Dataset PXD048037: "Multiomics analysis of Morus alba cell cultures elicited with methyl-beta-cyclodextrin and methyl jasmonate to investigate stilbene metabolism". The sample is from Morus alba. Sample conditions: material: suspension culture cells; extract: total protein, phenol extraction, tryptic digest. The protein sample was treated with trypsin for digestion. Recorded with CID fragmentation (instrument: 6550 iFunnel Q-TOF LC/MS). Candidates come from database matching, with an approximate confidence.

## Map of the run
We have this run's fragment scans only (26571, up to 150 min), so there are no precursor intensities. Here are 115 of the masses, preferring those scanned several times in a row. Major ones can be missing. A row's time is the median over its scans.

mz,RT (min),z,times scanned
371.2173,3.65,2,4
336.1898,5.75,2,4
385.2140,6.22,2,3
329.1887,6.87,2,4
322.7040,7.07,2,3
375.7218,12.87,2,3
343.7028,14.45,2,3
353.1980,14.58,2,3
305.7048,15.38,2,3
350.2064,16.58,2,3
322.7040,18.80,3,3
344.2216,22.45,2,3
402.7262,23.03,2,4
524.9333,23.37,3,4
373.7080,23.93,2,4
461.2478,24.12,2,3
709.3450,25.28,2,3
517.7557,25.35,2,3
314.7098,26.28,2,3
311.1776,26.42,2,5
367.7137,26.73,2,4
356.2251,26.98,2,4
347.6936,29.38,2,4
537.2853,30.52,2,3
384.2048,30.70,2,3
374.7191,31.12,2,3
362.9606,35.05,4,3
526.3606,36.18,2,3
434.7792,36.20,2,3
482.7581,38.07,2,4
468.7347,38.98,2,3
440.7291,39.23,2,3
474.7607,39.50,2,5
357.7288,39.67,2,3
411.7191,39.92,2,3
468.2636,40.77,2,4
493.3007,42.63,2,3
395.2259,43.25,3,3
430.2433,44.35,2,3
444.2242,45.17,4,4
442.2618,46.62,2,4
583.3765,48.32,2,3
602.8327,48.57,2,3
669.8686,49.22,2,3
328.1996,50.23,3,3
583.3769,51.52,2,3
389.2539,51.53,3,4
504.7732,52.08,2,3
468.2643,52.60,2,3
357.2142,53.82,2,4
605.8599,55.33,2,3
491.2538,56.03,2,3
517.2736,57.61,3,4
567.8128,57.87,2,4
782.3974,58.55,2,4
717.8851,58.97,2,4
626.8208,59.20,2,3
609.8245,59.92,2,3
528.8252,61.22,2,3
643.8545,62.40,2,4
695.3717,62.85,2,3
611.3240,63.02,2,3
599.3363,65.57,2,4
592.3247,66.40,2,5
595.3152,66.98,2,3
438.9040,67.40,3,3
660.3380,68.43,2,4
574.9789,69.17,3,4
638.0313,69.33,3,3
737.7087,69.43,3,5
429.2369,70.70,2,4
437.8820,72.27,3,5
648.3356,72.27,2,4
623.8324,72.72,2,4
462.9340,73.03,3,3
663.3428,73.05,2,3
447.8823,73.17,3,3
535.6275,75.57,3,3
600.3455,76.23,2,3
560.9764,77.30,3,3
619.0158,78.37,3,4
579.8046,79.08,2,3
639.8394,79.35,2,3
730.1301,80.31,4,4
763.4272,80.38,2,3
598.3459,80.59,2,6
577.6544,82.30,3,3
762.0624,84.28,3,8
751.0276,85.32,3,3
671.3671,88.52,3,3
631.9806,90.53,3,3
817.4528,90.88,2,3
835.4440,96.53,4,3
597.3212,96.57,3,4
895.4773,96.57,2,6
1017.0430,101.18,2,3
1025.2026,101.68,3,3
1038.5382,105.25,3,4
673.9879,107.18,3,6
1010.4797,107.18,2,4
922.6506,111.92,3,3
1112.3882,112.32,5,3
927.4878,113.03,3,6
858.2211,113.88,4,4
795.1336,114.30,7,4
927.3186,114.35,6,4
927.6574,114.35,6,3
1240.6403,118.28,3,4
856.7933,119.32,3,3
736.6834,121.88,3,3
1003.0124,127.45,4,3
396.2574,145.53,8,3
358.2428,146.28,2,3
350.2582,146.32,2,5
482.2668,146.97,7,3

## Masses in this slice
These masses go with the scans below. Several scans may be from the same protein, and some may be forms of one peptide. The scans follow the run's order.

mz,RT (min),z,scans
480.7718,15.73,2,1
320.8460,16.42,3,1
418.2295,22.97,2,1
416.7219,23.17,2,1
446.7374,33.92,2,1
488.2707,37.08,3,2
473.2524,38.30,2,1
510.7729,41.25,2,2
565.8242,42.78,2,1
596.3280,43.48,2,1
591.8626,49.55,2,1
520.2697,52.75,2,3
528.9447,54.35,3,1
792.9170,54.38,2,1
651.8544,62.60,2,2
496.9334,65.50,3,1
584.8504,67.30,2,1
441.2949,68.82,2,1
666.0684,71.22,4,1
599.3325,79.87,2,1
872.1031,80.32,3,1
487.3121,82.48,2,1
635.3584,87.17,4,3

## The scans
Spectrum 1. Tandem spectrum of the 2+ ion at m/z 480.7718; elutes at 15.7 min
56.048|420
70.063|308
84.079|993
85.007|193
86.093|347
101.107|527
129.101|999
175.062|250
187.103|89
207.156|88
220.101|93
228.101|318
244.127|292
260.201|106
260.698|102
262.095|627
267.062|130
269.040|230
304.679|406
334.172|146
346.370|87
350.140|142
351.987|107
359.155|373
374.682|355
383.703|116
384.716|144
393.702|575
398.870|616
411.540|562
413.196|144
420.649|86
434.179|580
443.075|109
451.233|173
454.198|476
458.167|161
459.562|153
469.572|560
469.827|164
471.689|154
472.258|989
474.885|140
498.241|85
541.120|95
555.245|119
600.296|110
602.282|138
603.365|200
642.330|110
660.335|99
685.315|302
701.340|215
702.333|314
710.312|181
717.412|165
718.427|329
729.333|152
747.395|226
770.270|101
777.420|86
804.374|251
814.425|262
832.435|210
Shortlist:
  KDDTAAVLK: 0.99
Source protein: adenylate kinase (L484_002680, W9RSI3, Morus notabilis)
Fragment assignments: a1 (101.107) | y1-H2O (129.101) | b2 (244.127) | y2 (260.201) | b3 (359.155) | parent-NH3++ (472.258) | b6 (602.282) | b7 (701.340) | y7 (717.412) | b8 (814.425) | y8 (832.435)

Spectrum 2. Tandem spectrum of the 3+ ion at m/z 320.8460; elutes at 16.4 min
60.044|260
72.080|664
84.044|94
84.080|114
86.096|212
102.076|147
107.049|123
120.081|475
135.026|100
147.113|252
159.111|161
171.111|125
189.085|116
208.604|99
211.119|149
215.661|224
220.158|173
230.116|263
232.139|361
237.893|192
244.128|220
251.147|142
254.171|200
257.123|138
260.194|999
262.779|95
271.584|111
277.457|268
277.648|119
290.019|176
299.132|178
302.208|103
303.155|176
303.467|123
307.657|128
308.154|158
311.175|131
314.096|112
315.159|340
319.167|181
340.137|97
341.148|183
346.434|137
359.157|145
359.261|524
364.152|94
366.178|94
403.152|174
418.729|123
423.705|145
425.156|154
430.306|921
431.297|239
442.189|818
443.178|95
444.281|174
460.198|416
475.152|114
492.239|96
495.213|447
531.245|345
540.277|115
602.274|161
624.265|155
Same neutral mass as scan 1, in a different charge state. Recurring here: scan 1's b2, b3, b6 and y2.
Shortlist:
  KDDTAAVLK: 0.90
Source protein: adenylate kinase (L484_002680, W9RSI3, Morus notabilis)
Fragment assignments: immonium V (72.080) | immonium K-NH3 (84.080) | immonium L/I (86.096) | y1 (147.113) | int(AV) (171.111) | b2 (244.128) | b5-H2O++ (257.123) | y2 (260.194) | b3-H2O (341.148) | b3 (359.157) | y3 (359.261) | y4 (430.306) | b4-H2O (442.189) | b4-NH3 (443.178) | b4 (460.198) | b5 (531.245) | b6 (602.274)

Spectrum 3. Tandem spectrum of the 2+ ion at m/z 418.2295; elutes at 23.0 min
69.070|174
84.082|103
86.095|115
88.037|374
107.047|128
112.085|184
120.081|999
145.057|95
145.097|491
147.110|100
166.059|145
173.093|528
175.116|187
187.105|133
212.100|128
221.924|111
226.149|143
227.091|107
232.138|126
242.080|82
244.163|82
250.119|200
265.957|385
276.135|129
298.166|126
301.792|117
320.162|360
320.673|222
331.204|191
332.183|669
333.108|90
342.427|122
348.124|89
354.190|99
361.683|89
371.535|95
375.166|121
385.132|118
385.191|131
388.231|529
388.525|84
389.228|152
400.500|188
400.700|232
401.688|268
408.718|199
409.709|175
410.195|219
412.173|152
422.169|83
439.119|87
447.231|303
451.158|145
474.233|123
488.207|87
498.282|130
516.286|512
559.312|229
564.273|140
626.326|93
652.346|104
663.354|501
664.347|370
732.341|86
Shortlist:
  TAFQGVGR: 0.90
Source protein: UBA and UBX domain-containing protein (L484_004071, W9R470, Morus notabilis)
Fragment assignments: immonium F (120.081) | a2 (145.097) | b2 (173.093) | y1 (175.116) | y2 (232.138) | int(FQ) (276.135) | b3 (320.162) | y3 (331.204) | y6++ (332.183) | y4 (388.231) | parent-NH3++ (409.709) | b5-NH3 (488.207) | y5 (516.286) | y6 (663.354)

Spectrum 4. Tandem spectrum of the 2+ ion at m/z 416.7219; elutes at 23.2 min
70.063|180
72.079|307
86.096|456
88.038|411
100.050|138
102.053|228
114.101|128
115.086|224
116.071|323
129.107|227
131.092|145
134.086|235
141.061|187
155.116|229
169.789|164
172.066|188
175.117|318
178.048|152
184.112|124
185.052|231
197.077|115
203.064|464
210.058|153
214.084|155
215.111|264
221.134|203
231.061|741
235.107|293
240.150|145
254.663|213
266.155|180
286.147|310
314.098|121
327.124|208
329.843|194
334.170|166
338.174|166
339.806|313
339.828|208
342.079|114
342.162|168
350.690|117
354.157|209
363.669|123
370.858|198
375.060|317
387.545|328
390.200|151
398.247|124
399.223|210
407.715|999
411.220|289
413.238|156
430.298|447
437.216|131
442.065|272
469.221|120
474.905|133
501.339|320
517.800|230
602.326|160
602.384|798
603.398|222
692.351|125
Shortlist: unknown

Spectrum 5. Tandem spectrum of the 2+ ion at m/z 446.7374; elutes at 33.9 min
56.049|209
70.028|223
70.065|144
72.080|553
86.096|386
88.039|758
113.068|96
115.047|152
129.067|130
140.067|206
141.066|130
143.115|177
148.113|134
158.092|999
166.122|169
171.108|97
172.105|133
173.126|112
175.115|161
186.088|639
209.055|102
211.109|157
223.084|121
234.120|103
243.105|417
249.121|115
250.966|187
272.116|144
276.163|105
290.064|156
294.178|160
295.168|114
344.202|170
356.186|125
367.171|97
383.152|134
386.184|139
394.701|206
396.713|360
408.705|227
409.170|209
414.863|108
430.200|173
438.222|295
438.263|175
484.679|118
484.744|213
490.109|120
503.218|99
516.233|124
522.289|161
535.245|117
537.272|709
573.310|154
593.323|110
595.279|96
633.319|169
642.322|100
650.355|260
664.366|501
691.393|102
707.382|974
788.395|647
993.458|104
Shortlist:
  NAGLNFTR: 0.95
Source protein: Mitochondrial outer membrane protein porin of 36 kDa (L484_021090, W9R9M3, Morus notabilis)
Fragment assignments: immonium L/I (86.096) | a2 (158.092) | y1 (175.115) | b2 (186.088) | b3 (243.105) | y2 (276.163) | b4 (356.186) | parent-NH3++ (438.222) | y4 (537.272) | y5-NH3 (633.319) | y5 (650.355) | y6 (707.382)

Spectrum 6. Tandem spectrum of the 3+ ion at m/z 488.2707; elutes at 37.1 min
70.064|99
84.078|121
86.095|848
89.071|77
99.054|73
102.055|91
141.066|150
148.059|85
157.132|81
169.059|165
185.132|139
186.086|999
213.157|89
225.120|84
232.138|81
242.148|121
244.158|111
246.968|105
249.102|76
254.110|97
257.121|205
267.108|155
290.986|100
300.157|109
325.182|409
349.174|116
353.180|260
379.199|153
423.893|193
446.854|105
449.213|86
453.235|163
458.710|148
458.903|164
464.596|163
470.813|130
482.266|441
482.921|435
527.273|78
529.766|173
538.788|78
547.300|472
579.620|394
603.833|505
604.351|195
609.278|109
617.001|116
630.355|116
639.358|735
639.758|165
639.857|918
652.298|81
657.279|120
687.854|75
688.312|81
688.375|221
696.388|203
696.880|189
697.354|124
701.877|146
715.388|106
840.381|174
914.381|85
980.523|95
Shortlist:
  ANALIQHEWRPK: 0.98
Source protein: Mitochondrial outer membrane protein porin of 34 kDa (L484_001516, W9QZM5, Morus notabilis)
Fragment assignments: immonium P (70.064) | immonium L/I (86.095) | immonium E (102.055) | b2-NH3 (169.059) | b2 (186.086) | int(IQ) (242.148) | b3 (257.121) | int(HE) (267.108) | b4-NH3 (353.180) | parent-H2O+++ (482.266) | y8-NH3++ (538.788) | y8++ (547.300) | y9++ (603.833) | y10-H2O++ (630.355) | y10++ (639.358) | y10++ isotope (639.857) | y11++ (696.388) | y5 (715.388) | y7 (980.523)

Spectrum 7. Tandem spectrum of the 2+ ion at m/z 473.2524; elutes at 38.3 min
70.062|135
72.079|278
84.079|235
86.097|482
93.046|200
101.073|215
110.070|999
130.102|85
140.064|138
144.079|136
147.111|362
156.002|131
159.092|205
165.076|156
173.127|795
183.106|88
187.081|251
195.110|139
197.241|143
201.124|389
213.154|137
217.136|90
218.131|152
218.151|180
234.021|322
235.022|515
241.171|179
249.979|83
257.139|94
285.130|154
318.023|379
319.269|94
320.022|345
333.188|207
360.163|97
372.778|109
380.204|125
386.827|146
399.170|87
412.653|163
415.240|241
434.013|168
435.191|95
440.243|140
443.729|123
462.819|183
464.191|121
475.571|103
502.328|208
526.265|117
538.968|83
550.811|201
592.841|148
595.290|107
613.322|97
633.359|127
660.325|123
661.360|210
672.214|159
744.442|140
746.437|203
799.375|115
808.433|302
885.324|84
Shortlist:
  HFLQSWK: 0.90
Source protein: 4,5-DOPA dioxygenase extradiol-like protein (L484_012676, W9QMN9, Morus notabilis)
Fragment assignments: immonium K-NH3 (84.079) | immonium L/I (86.097) | immonium H (110.070) | y1 (147.111) | immonium W (159.092) | a2 (257.139) | b2 (285.130) | y2 (333.188) | b3-H2O (380.204) | b4 (526.265) | b5-H2O (595.290) | y5 (661.360) | b6 (799.375) | y6 (808.433)

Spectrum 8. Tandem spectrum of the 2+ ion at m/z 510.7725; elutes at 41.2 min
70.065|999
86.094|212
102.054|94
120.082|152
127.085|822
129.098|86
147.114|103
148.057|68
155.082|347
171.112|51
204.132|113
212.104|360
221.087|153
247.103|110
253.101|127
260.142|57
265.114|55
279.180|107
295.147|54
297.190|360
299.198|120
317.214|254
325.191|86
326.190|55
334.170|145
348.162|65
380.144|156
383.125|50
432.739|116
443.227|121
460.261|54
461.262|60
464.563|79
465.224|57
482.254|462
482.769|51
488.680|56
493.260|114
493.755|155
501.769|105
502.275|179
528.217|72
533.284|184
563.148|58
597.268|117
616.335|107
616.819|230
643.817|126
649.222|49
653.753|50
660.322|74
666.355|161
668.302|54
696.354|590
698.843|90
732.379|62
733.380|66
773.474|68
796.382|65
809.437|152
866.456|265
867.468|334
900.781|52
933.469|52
Shortlist:
  GPGLYTDIGK: 0.99
Source protein: Mitochondrial outer membrane protein porin of 34 kDa (L484_001516, W9QZM5, Morus notabilis)
Fragment assignments: immonium P (70.065) | immonium L/I (86.094) | a2 (127.085) | y1 (147.114) | b2 (155.082) | int(GL) (171.112) | y2 (204.132) | b3 (212.104) | a4 (297.190) | y3 (317.214) | b4 (325.191) | int(YTD) (380.144) | y9++ (482.254) | parent-H2O++ (501.769) | y5 (533.284) | y6 (696.354) | y7 (809.437) | y8 (866.456)

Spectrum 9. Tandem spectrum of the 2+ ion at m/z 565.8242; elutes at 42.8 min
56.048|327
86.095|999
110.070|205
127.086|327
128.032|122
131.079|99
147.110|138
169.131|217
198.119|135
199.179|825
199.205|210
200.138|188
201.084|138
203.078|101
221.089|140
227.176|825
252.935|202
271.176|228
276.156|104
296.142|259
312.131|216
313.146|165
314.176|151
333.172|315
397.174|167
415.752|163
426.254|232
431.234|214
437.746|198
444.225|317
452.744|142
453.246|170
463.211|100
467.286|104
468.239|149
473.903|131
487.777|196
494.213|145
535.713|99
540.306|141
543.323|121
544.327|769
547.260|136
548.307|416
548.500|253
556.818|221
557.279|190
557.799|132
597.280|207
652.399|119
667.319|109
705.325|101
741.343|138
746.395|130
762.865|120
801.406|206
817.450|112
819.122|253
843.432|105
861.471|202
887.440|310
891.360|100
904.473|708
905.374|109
Shortlist:
  LLSAK[Carbamyl]LEGEK: 0.85
Source protein: Translationally-controlled tumor protein homolog (L484_023512, W9RVE9, Morus notabilis)
Fragment assignments: immonium L/I (86.095) | y1 (147.110) | a2 (199.179) | b2 (227.176) | y2 (276.156) | y3 (333.172) | y8-NH3++ (444.225) | y8++ (452.744) | parent-H2O++ (556.818) | b6-NH3 (652.399) | y6 (746.395) | y7 (817.450) | y8-NH3 (887.440) | y8 (904.473)

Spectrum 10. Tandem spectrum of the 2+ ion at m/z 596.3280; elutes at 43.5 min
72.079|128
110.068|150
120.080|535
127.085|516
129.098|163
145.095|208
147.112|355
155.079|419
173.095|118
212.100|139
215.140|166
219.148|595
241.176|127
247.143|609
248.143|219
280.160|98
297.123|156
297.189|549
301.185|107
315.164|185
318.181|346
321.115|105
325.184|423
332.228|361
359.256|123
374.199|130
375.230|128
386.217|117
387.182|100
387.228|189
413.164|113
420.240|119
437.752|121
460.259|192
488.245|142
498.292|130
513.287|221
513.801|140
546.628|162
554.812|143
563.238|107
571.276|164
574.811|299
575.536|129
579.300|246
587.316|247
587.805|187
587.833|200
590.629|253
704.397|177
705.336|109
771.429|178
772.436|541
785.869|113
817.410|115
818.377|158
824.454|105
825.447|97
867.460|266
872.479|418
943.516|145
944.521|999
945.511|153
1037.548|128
Compared with scan 8, the neutral mass is about 171.11 Da heavier. Shared peaks include scan 8's b2, b3, b4 and y1. Moved by the same mass: that scan's y5 to 704.397 (y6 here), y6 to 867.460 (y7 here), y8 to 1037.548 (y9 here).
Shortlist:
  GPGLYTDIGK[Carbamyl]K: 0.90
Source protein: Mitochondrial outer membrane protein porin of 34 kDa (L484_001516, W9QZM5, Morus notabilis)
Fragment assignments: a2 (127.085) | y1 (147.112) | b2 (155.079) | b3 (212.100) | a4 (297.189) | y2-NH3 (301.185) | b4 (325.184) | y3 (375.230) | int(TDIG) (387.182) | b5 (488.245) | b6-H2O (571.276) | parent-H2O++ (587.316) | parent-NH3++ (587.805) | y6 (704.397) | b8 (817.410) | y7 (867.460) | y9 (1037.548)

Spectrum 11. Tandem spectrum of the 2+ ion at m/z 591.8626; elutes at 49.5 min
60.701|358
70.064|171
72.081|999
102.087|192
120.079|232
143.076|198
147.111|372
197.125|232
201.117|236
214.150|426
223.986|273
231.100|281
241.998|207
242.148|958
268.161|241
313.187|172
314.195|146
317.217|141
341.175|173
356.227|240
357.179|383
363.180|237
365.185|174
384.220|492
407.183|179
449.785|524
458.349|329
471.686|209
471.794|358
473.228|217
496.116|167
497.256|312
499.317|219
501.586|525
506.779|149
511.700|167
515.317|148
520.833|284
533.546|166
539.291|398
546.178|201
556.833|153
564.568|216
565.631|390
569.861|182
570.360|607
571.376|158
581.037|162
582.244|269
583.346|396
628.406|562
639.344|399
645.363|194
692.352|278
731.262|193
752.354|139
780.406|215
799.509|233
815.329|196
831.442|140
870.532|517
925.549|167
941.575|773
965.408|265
Shortlist:
  AAVAAK[Carbamyl]TPLGIK: 0.90
Source protein: adenylate kinase (L484_002680, W9RSI3, Morus notabilis)
Fragment assignments: immonium P (70.064) | immonium V (72.081) | y1 (147.111) | b3 (242.148) | b4 (313.187) | y3 (317.217) | a5 (356.227) | b5 (384.220) | y10++ (520.833) | parent-NH3++ (583.346) | y6 (628.406) | b7-NH3 (639.344) | y7 (799.509) | y8 (870.532) | y9 (941.575)

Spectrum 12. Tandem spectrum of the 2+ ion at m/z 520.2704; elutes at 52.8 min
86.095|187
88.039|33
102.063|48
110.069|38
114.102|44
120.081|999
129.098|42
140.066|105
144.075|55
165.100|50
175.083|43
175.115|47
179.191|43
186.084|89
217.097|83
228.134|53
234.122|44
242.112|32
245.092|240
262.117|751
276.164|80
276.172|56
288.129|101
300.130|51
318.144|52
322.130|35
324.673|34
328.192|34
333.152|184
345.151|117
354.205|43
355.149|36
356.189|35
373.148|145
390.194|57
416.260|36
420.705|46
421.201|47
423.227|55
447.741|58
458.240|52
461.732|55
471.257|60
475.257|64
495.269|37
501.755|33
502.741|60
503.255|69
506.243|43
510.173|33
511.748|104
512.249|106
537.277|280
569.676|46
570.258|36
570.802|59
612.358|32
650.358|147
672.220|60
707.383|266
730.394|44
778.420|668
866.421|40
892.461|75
Relative to scan 5, this peptide measures about 147.07 Da heavier. The peaks in common include that scan's y1, y2, y4, y5 and y6. Shifted by that mass: that scan's b2 to 333.152 (b3 here), b4 to 503.255 (b5 here).
Shortlist:
  FNAGLNFTR: 0.99
Source protein: Mitochondrial outer membrane protein porin of 36 kDa (L484_021090, W9R9M3, Morus notabilis)
Fragment assignments: immonium L/I (86.095) | immonium F (120.081) | y1 (175.115) | int(LN) (228.134) | a2 (234.122) | b2-NH3 (245.092) | b2 (262.117) | y2 (276.164) | b3 (333.152) | int(NAGL) (356.189) | b4-NH3 (373.148) | y3 (423.227) | b5 (503.255) | parent-NH3++ (511.748) | parent-NH3++ isotope (512.249) | y4 (537.277) | y5 (650.358) | y6 (707.383) | y7 (778.420) | y8 (892.461)

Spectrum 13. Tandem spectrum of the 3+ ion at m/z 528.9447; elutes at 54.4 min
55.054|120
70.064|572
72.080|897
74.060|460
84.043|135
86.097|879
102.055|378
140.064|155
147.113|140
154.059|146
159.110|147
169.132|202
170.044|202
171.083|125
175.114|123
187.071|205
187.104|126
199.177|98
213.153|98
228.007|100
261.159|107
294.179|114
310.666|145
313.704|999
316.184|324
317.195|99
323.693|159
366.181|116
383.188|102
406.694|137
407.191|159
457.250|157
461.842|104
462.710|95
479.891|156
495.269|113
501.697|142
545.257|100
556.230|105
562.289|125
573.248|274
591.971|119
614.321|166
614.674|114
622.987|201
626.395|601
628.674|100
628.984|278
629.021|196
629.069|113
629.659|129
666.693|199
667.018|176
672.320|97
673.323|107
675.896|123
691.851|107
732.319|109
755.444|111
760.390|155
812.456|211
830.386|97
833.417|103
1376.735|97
Shortlist:
  VSGVDDVTGEPLIQR: 0.90
Source protein: adenylate kinase (L484_002680, W9RSI3, Morus notabilis)
Fragment assignments: immonium P (70.064) | immonium V (72.080) | immonium T (74.060) | immonium E-H2O (84.043) | immonium L/I (86.097) | immonium E (102.055) | a2 (159.110) | int(GE) (187.071) | b2 (187.104) | y5++ (313.704) | y8++ (457.250) | a6 (545.257) | b6 (573.248) | y5 (626.395) | b7 (672.320) | y6 (755.444) | y7 (812.456) | b9 (830.386)

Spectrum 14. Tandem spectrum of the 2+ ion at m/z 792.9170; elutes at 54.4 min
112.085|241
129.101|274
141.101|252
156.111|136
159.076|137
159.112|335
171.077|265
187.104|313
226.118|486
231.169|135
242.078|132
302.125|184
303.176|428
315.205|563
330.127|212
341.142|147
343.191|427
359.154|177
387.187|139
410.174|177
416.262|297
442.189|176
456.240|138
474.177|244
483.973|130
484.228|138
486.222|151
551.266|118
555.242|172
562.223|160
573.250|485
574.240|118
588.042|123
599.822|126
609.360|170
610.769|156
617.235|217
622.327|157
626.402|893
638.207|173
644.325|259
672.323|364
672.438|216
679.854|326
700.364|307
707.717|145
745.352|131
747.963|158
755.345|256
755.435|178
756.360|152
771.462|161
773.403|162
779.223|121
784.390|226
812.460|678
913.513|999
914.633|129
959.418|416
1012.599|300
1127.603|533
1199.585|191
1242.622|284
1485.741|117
Same neutral mass as scan 13, at another charge and at about the same time. The peaks in common include scan 13's b6, b7, y5, y6 and y7.
Shortlist:
  VSGVDDVTGEPLIQR: 0.99
Source protein: adenylate kinase (L484_002680, W9RSI3, Morus notabilis)
Fragment assignments: immonium R-NH3 (112.085) | int(TG) (159.076) | a2 (159.112) | b3-H2O (226.118) | y2 (303.176) | int(VDD) (330.127) | b4 (343.191) | int(SGVD) (359.154) | int(VTGE) (387.187) | y3 (416.262) | b6-H2O (555.242) | b6 (573.250) | y5-NH3 (609.360) | y5 (626.402) | a7 (644.325) | b7 (672.323) | b8-H2O (755.345) | y6 (755.435) | parent-NH3++ (784.390) | y7 (812.460) | y8 (913.513) | b10 (959.418) | y9 (1012.599) | y10 (1127.603) | y11 (1242.622) | y14 (1485.741)

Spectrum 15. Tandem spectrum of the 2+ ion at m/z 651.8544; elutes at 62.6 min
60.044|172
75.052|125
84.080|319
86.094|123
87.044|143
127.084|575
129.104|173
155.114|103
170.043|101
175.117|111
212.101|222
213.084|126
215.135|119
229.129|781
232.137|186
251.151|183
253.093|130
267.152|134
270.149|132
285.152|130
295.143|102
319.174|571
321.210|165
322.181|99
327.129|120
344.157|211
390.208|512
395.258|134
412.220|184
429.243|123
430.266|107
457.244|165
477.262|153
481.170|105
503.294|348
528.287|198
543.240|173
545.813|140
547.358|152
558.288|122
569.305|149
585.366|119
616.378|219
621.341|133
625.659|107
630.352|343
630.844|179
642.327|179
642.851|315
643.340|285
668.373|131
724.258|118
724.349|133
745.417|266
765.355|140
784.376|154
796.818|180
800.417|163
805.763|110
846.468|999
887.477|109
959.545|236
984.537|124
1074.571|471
Shortlist:
  [Carbamyl]-GKDITELIASGR: 0.45
  GK[Carbamyl]DITELIASGR: 0.45
Source protein: 60S acidic ribosomal protein P2B (L484_009000, W9QTA2, Morus notabilis)
Fragment assignments (first sequence): immonium S (60.044) | immonium K-NH3 (84.080) | immonium L/I (86.094) | y1 (175.117) | b2-NH3 (212.101) | b2 (229.129) | y2 (232.137) | y3 (319.174) | b3-NH3 (327.129) | b3 (344.157) | y4 (390.208) | a4 (429.243) | b4 (457.244) | y5 (503.294) | b5 (558.288) | y6 (616.378) | parent-H2O++ (642.851) | parent-NH3++ (643.340) | y7 (745.417) | b7 (800.417) | y8 (846.468) | y9 (959.545) | b9 (984.537) | y10 (1074.571)

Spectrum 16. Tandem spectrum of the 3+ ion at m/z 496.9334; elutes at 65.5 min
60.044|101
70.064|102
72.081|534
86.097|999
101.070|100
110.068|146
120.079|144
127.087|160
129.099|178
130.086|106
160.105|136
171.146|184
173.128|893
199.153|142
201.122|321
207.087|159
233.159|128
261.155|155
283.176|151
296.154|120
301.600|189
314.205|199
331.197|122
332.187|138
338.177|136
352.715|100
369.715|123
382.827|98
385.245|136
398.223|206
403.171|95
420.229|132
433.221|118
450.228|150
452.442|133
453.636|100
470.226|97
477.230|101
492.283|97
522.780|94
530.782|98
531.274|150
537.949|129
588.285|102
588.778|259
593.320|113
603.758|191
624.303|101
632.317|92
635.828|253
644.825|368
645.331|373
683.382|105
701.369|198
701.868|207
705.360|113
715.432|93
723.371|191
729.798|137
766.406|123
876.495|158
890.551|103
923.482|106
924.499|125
Shortlist:
  SLIDHSIVESFGGK: 0.90
Source protein: Beta-fructofuranosidase, insoluble isoenzyme CWINV1 (L484_005113, W9RTJ5, Morus notabilis)
Fragment assignments: a1 (60.044) | immonium V (72.081) | immonium L/I (86.097) | immonium F (120.079) | y1-NH3 (130.086) | a2 (173.128) | b2 (201.122) | y3 (261.155) | b3 (314.205) | y10++ (530.782) | y11++ (588.285) | y6 (624.303) | y12-H2O++ (635.828) | y12++ (644.825) | y12++ isotope (645.331) | y13++ (701.369) | y13++ isotope (701.868) | y7-H2O (705.360) | y7 (723.371) | b7 (766.406) | y9 (923.482)

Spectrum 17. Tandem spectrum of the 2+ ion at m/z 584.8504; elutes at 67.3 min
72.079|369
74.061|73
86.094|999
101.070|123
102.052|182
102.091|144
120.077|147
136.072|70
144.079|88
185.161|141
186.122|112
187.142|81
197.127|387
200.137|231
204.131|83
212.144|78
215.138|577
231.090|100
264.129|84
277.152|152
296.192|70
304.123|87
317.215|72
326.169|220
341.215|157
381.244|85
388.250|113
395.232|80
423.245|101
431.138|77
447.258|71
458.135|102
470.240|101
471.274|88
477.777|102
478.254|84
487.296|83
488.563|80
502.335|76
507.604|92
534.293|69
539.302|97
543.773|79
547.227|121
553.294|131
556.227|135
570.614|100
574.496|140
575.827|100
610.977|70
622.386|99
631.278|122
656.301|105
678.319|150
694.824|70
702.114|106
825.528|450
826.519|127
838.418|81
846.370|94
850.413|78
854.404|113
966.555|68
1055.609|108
Shortlist:
  LTEPLNIALGK: 0.99
Source protein: Nudix hydrolase 3 (L484_004408, W9RW18, Morus notabilis)
Fragment assignments: immonium L/I (86.094) | y2-H2O (186.122) | a2 (187.142) | b2-H2O (197.127) | y2 (204.131) | b2 (215.138) | y3 (317.215) | b3-H2O (326.169) | int(LNI) (341.215) | y4 (388.250) | y9++ (477.777) | int(PLNIAL) (622.386) | y8 (825.528) | y10 (1055.609)

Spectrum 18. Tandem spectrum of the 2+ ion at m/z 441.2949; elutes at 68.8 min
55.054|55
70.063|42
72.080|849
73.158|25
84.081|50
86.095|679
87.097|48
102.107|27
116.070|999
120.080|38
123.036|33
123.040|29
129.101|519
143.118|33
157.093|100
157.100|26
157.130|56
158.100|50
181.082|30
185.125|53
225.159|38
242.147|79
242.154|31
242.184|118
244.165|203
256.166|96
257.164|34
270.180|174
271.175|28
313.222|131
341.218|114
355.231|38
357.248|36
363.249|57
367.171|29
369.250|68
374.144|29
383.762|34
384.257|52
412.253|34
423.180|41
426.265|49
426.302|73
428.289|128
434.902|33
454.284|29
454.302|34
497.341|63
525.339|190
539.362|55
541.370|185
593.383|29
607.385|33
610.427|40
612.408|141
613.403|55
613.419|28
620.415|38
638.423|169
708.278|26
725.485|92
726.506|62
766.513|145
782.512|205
Shortlist:
  VGLALALKP: 0.99
Source protein: Mitochondrial outer membrane protein porin of 34 kDa (L484_001516, W9QZM5, Morus notabilis)
Fragment assignments: immonium V (72.080) | immonium K-NH3 (84.081) | immonium L/I (86.095) | immonium L/I isotope (87.097) | y1 (116.070) | a2 (129.101) | int(GLA) (242.147) | a3 (242.184) | y2 (244.165) | int(ALA) (256.166) | b3 (270.180) | a4 (313.222) | b4 (341.218) | int(GLAL) (355.231) | y3 (357.248) | y7++ (363.249) | int(LALA) (369.250) | b8++ (383.762) | y4 (428.289) | b5 (454.302) | a6 (497.341) | b6 (525.339) | y5 (541.370) | a7 (610.427) | y6 (612.408) | b7-H2O (620.415) | b7 (638.423) | y7 (725.485) | b8 (766.513) | y8 (782.512)

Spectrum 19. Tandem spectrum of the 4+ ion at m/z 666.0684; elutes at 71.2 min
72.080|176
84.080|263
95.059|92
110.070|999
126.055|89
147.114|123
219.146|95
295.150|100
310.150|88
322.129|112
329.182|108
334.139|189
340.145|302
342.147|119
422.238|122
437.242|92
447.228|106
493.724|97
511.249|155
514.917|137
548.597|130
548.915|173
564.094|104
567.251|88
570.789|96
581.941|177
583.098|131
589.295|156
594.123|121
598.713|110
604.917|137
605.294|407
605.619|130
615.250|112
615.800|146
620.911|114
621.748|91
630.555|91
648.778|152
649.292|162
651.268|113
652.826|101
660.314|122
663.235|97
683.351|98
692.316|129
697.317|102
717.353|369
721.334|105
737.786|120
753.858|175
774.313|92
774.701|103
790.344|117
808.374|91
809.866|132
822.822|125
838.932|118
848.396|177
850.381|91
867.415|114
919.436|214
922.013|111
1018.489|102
Shortlist: none found

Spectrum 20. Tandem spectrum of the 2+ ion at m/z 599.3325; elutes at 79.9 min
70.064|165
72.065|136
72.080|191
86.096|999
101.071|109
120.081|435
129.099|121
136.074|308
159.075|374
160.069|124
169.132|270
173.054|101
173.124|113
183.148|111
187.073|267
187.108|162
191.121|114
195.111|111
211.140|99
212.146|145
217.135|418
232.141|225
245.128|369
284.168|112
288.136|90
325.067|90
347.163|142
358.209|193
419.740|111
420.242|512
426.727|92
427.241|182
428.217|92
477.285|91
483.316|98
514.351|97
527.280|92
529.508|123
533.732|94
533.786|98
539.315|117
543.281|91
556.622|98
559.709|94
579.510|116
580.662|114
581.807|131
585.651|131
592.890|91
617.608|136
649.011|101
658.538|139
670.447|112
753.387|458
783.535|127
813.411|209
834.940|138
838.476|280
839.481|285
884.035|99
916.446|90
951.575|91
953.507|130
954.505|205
Shortlist: no peptide assigned

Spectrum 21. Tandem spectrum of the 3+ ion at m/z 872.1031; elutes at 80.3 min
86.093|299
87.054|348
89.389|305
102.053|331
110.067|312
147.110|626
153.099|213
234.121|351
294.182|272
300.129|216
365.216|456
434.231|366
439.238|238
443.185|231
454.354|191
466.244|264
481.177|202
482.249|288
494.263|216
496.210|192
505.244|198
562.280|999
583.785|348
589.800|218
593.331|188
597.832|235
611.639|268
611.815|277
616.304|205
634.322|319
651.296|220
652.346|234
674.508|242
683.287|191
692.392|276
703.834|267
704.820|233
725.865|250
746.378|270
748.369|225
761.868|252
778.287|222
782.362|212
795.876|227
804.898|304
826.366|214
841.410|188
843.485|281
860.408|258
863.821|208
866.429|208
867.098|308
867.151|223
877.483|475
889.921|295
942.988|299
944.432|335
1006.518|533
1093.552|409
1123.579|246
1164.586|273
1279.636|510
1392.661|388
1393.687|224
Shortlist:
  LHGGTPANFLDVGGNASEGQVVEAFK: 0.99
Source protein: Succinate--CoA ligase [ADP-forming] subunit beta, mitochondrial (L484_005931, W9R0G6, Morus notabilis)
Fragment assignments: immonium N (87.054) | y1 (147.110) | y2 (294.182) | int(GGNA) (300.129) | y3 (365.216) | y8++ (439.238) | b5 (466.244) | y4 (494.263) | b11++ (562.280) | y5 (593.331) | b12++ (611.815) | b7 (634.322) | y6 (692.392) | b15++ (725.865) | y15++ (746.378) | b8 (748.369) | b17-H2O++ (795.876) | b17++ (804.898) | b18-H2O++ (860.408) | parent-NH3+++ (866.429) | y8 (877.483) | y9 (1006.518) | y10 (1093.552) | y11 (1164.586) | b13 (1279.636) | y14 (1392.661)

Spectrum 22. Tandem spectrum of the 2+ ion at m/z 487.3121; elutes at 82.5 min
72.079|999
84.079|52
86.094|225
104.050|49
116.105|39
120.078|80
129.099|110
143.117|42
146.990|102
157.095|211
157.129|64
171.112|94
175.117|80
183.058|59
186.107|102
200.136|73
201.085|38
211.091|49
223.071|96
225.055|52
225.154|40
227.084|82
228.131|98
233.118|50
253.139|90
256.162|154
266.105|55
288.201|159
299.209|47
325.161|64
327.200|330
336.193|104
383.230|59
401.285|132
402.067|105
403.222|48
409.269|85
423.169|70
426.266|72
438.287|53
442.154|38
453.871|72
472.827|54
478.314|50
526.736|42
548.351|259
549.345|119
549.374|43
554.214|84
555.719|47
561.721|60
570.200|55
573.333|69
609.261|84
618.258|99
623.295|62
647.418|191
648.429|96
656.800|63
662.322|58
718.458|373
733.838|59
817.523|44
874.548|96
Shortlist:
  VGVAVFLLR: 0.99
Source protein: Nudix hydrolase 1 (L484_025832, W9R2E8, Morus notabilis)
Fragment assignments: immonium V (72.079) | immonium L/I (86.094) | immonium F (120.078) | a2 (129.099) | int(VA-CO) (143.117) | b2 (157.095) | int(VA) (171.112) | y1 (175.117) | int(GVA) (228.131) | b3 (256.162) | y2 (288.201) | b4 (327.200) | y3 (401.285) | y7++ (409.269) | b5 (426.266) | y4 (548.351) | b6 (573.333) | y5 (647.418) | y6 (718.458) | y7 (817.523) | y8 (874.548)

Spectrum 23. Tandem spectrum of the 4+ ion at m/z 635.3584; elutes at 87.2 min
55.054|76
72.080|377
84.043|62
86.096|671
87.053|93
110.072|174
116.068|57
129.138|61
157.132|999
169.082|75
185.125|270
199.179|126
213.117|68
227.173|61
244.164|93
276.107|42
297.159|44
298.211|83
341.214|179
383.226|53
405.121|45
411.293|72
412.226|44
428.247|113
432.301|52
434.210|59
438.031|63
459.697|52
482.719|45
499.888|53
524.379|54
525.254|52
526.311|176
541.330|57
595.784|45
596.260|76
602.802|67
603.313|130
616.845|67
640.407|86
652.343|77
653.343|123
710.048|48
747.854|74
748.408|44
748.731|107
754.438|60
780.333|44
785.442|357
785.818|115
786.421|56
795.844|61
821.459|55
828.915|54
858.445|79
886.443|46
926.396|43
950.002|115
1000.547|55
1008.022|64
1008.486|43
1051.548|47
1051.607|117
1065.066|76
Shortlist:
  SILIISGHWE[Methyl]THVPTVNVISPPK: 0.30
Source protein: 4,5-DOPA dioxygenase extradiol-like protein (L484_012676, W9QMN9, Morus notabilis), if the peptide is right
Fragment assignments: immonium V (72.080) | immonium L/I (86.096) | immonium N (87.053) | immonium H (110.072) | y2 (244.164) | y3 (341.214) | y4 (428.247) | y10++ (526.311) | y5 (541.330) | y6 (640.407) | y7 (754.438) | b17++ (950.002) | y10 (1051.607)

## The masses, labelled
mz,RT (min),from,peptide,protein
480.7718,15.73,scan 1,KDDTAAVLK,adenylate kinase (W9RSI3)
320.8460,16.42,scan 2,KDDTAAVLK,adenylate kinase (W9RSI3)
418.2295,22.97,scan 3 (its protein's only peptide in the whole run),TAFQGVGR,UBA and UBX domain-containing protein (W9R470) (rests on one peptide)
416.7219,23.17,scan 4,unassigned,-
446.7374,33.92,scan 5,NAGLNFTR,Mitochondrial outer membrane protein porin of 36 kDa (W9R9M3)
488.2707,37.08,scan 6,ANALIQHEWRPK,Mitochondrial outer membrane protein porin of 34 kDa (W9QZM5)
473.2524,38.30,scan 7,HFLQSWK,"4,5-DOPA dioxygenase extradiol-like protein (W9QMN9)"
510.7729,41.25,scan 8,GPGLYTDIGK,Mitochondrial outer membrane protein porin of 34 kDa (W9QZM5)
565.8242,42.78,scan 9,LLSAK[Carbamyl]LEGEK,Translationally-controlled tumor protein homolog (W9RVE9)
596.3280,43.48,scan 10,GPGLYTDIGK[Carbamyl]K,Mitochondrial outer membrane protein porin of 34 kDa (W9QZM5)
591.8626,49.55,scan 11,AAVAAK[Carbamyl]TPLGIK,adenylate kinase (W9RSI3)
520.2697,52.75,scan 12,FNAGLNFTR,Mitochondrial outer membrane protein porin of 36 kDa (W9R9M3)
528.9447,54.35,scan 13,VSGVDDVTGEPLIQR,adenylate kinase (W9RSI3)
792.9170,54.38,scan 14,VSGVDDVTGEPLIQR,adenylate kinase (W9RSI3)
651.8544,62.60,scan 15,[Carbamyl]-GKDITELIASGR (site uncertain),60S acidic ribosomal protein P2B (W9QTA2)
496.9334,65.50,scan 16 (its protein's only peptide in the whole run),SLIDHSIVESFGGK,"Beta-fructofuranosidase, insoluble isoenzyme CWINV1 (W9RTJ5) (rests on one peptide)"
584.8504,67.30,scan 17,LTEPLNIALGK,Nudix hydrolase 3 (W9RW18)
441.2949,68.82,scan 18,VGLALALKP,Mitochondrial outer membrane protein porin of 34 kDa (W9QZM5)
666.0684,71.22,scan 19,unassigned,-
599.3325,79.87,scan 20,unassigned,-
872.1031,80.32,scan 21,LHGGTPANFLDVGGNASEGQVVEAFK,"Succinate--CoA ligase [ADP-forming] subunit beta, mitochondrial (W9R0G6)"
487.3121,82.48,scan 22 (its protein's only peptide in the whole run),VGVAVFLLR,Nudix hydrolase 1 (W9R2E8) (rests on one peptide)
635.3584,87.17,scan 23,SILIISGHWE[Methyl]THVPTVNVISPPK (only a guess),"4,5-DOPA dioxygenase extradiol-like protein (W9QMN9), if the peptide is right"

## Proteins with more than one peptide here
- Scans 1, 2, 11, 13 and 14: 3 peptides of adenylate kinase (L484_002680, W9RSI3, Morus notabilis). These scans cover residues 64-75 and 173-196 of its 241 residues.
- Scans 5 and 12: 2 peptides of Mitochondrial outer membrane protein porin of 36 kDa (L484_021090, W9R9M3, Morus notabilis). These scans cover residues 158-166 of its 276 residues.
- Scans 6, 8, 10 and 18: 4 peptides of Mitochondrial outer membrane protein porin of 34 kDa (L484_001516, W9QZM5, Morus notabilis). These scans cover residues 4-14, 237-248 and 268-276 of its 276 residues.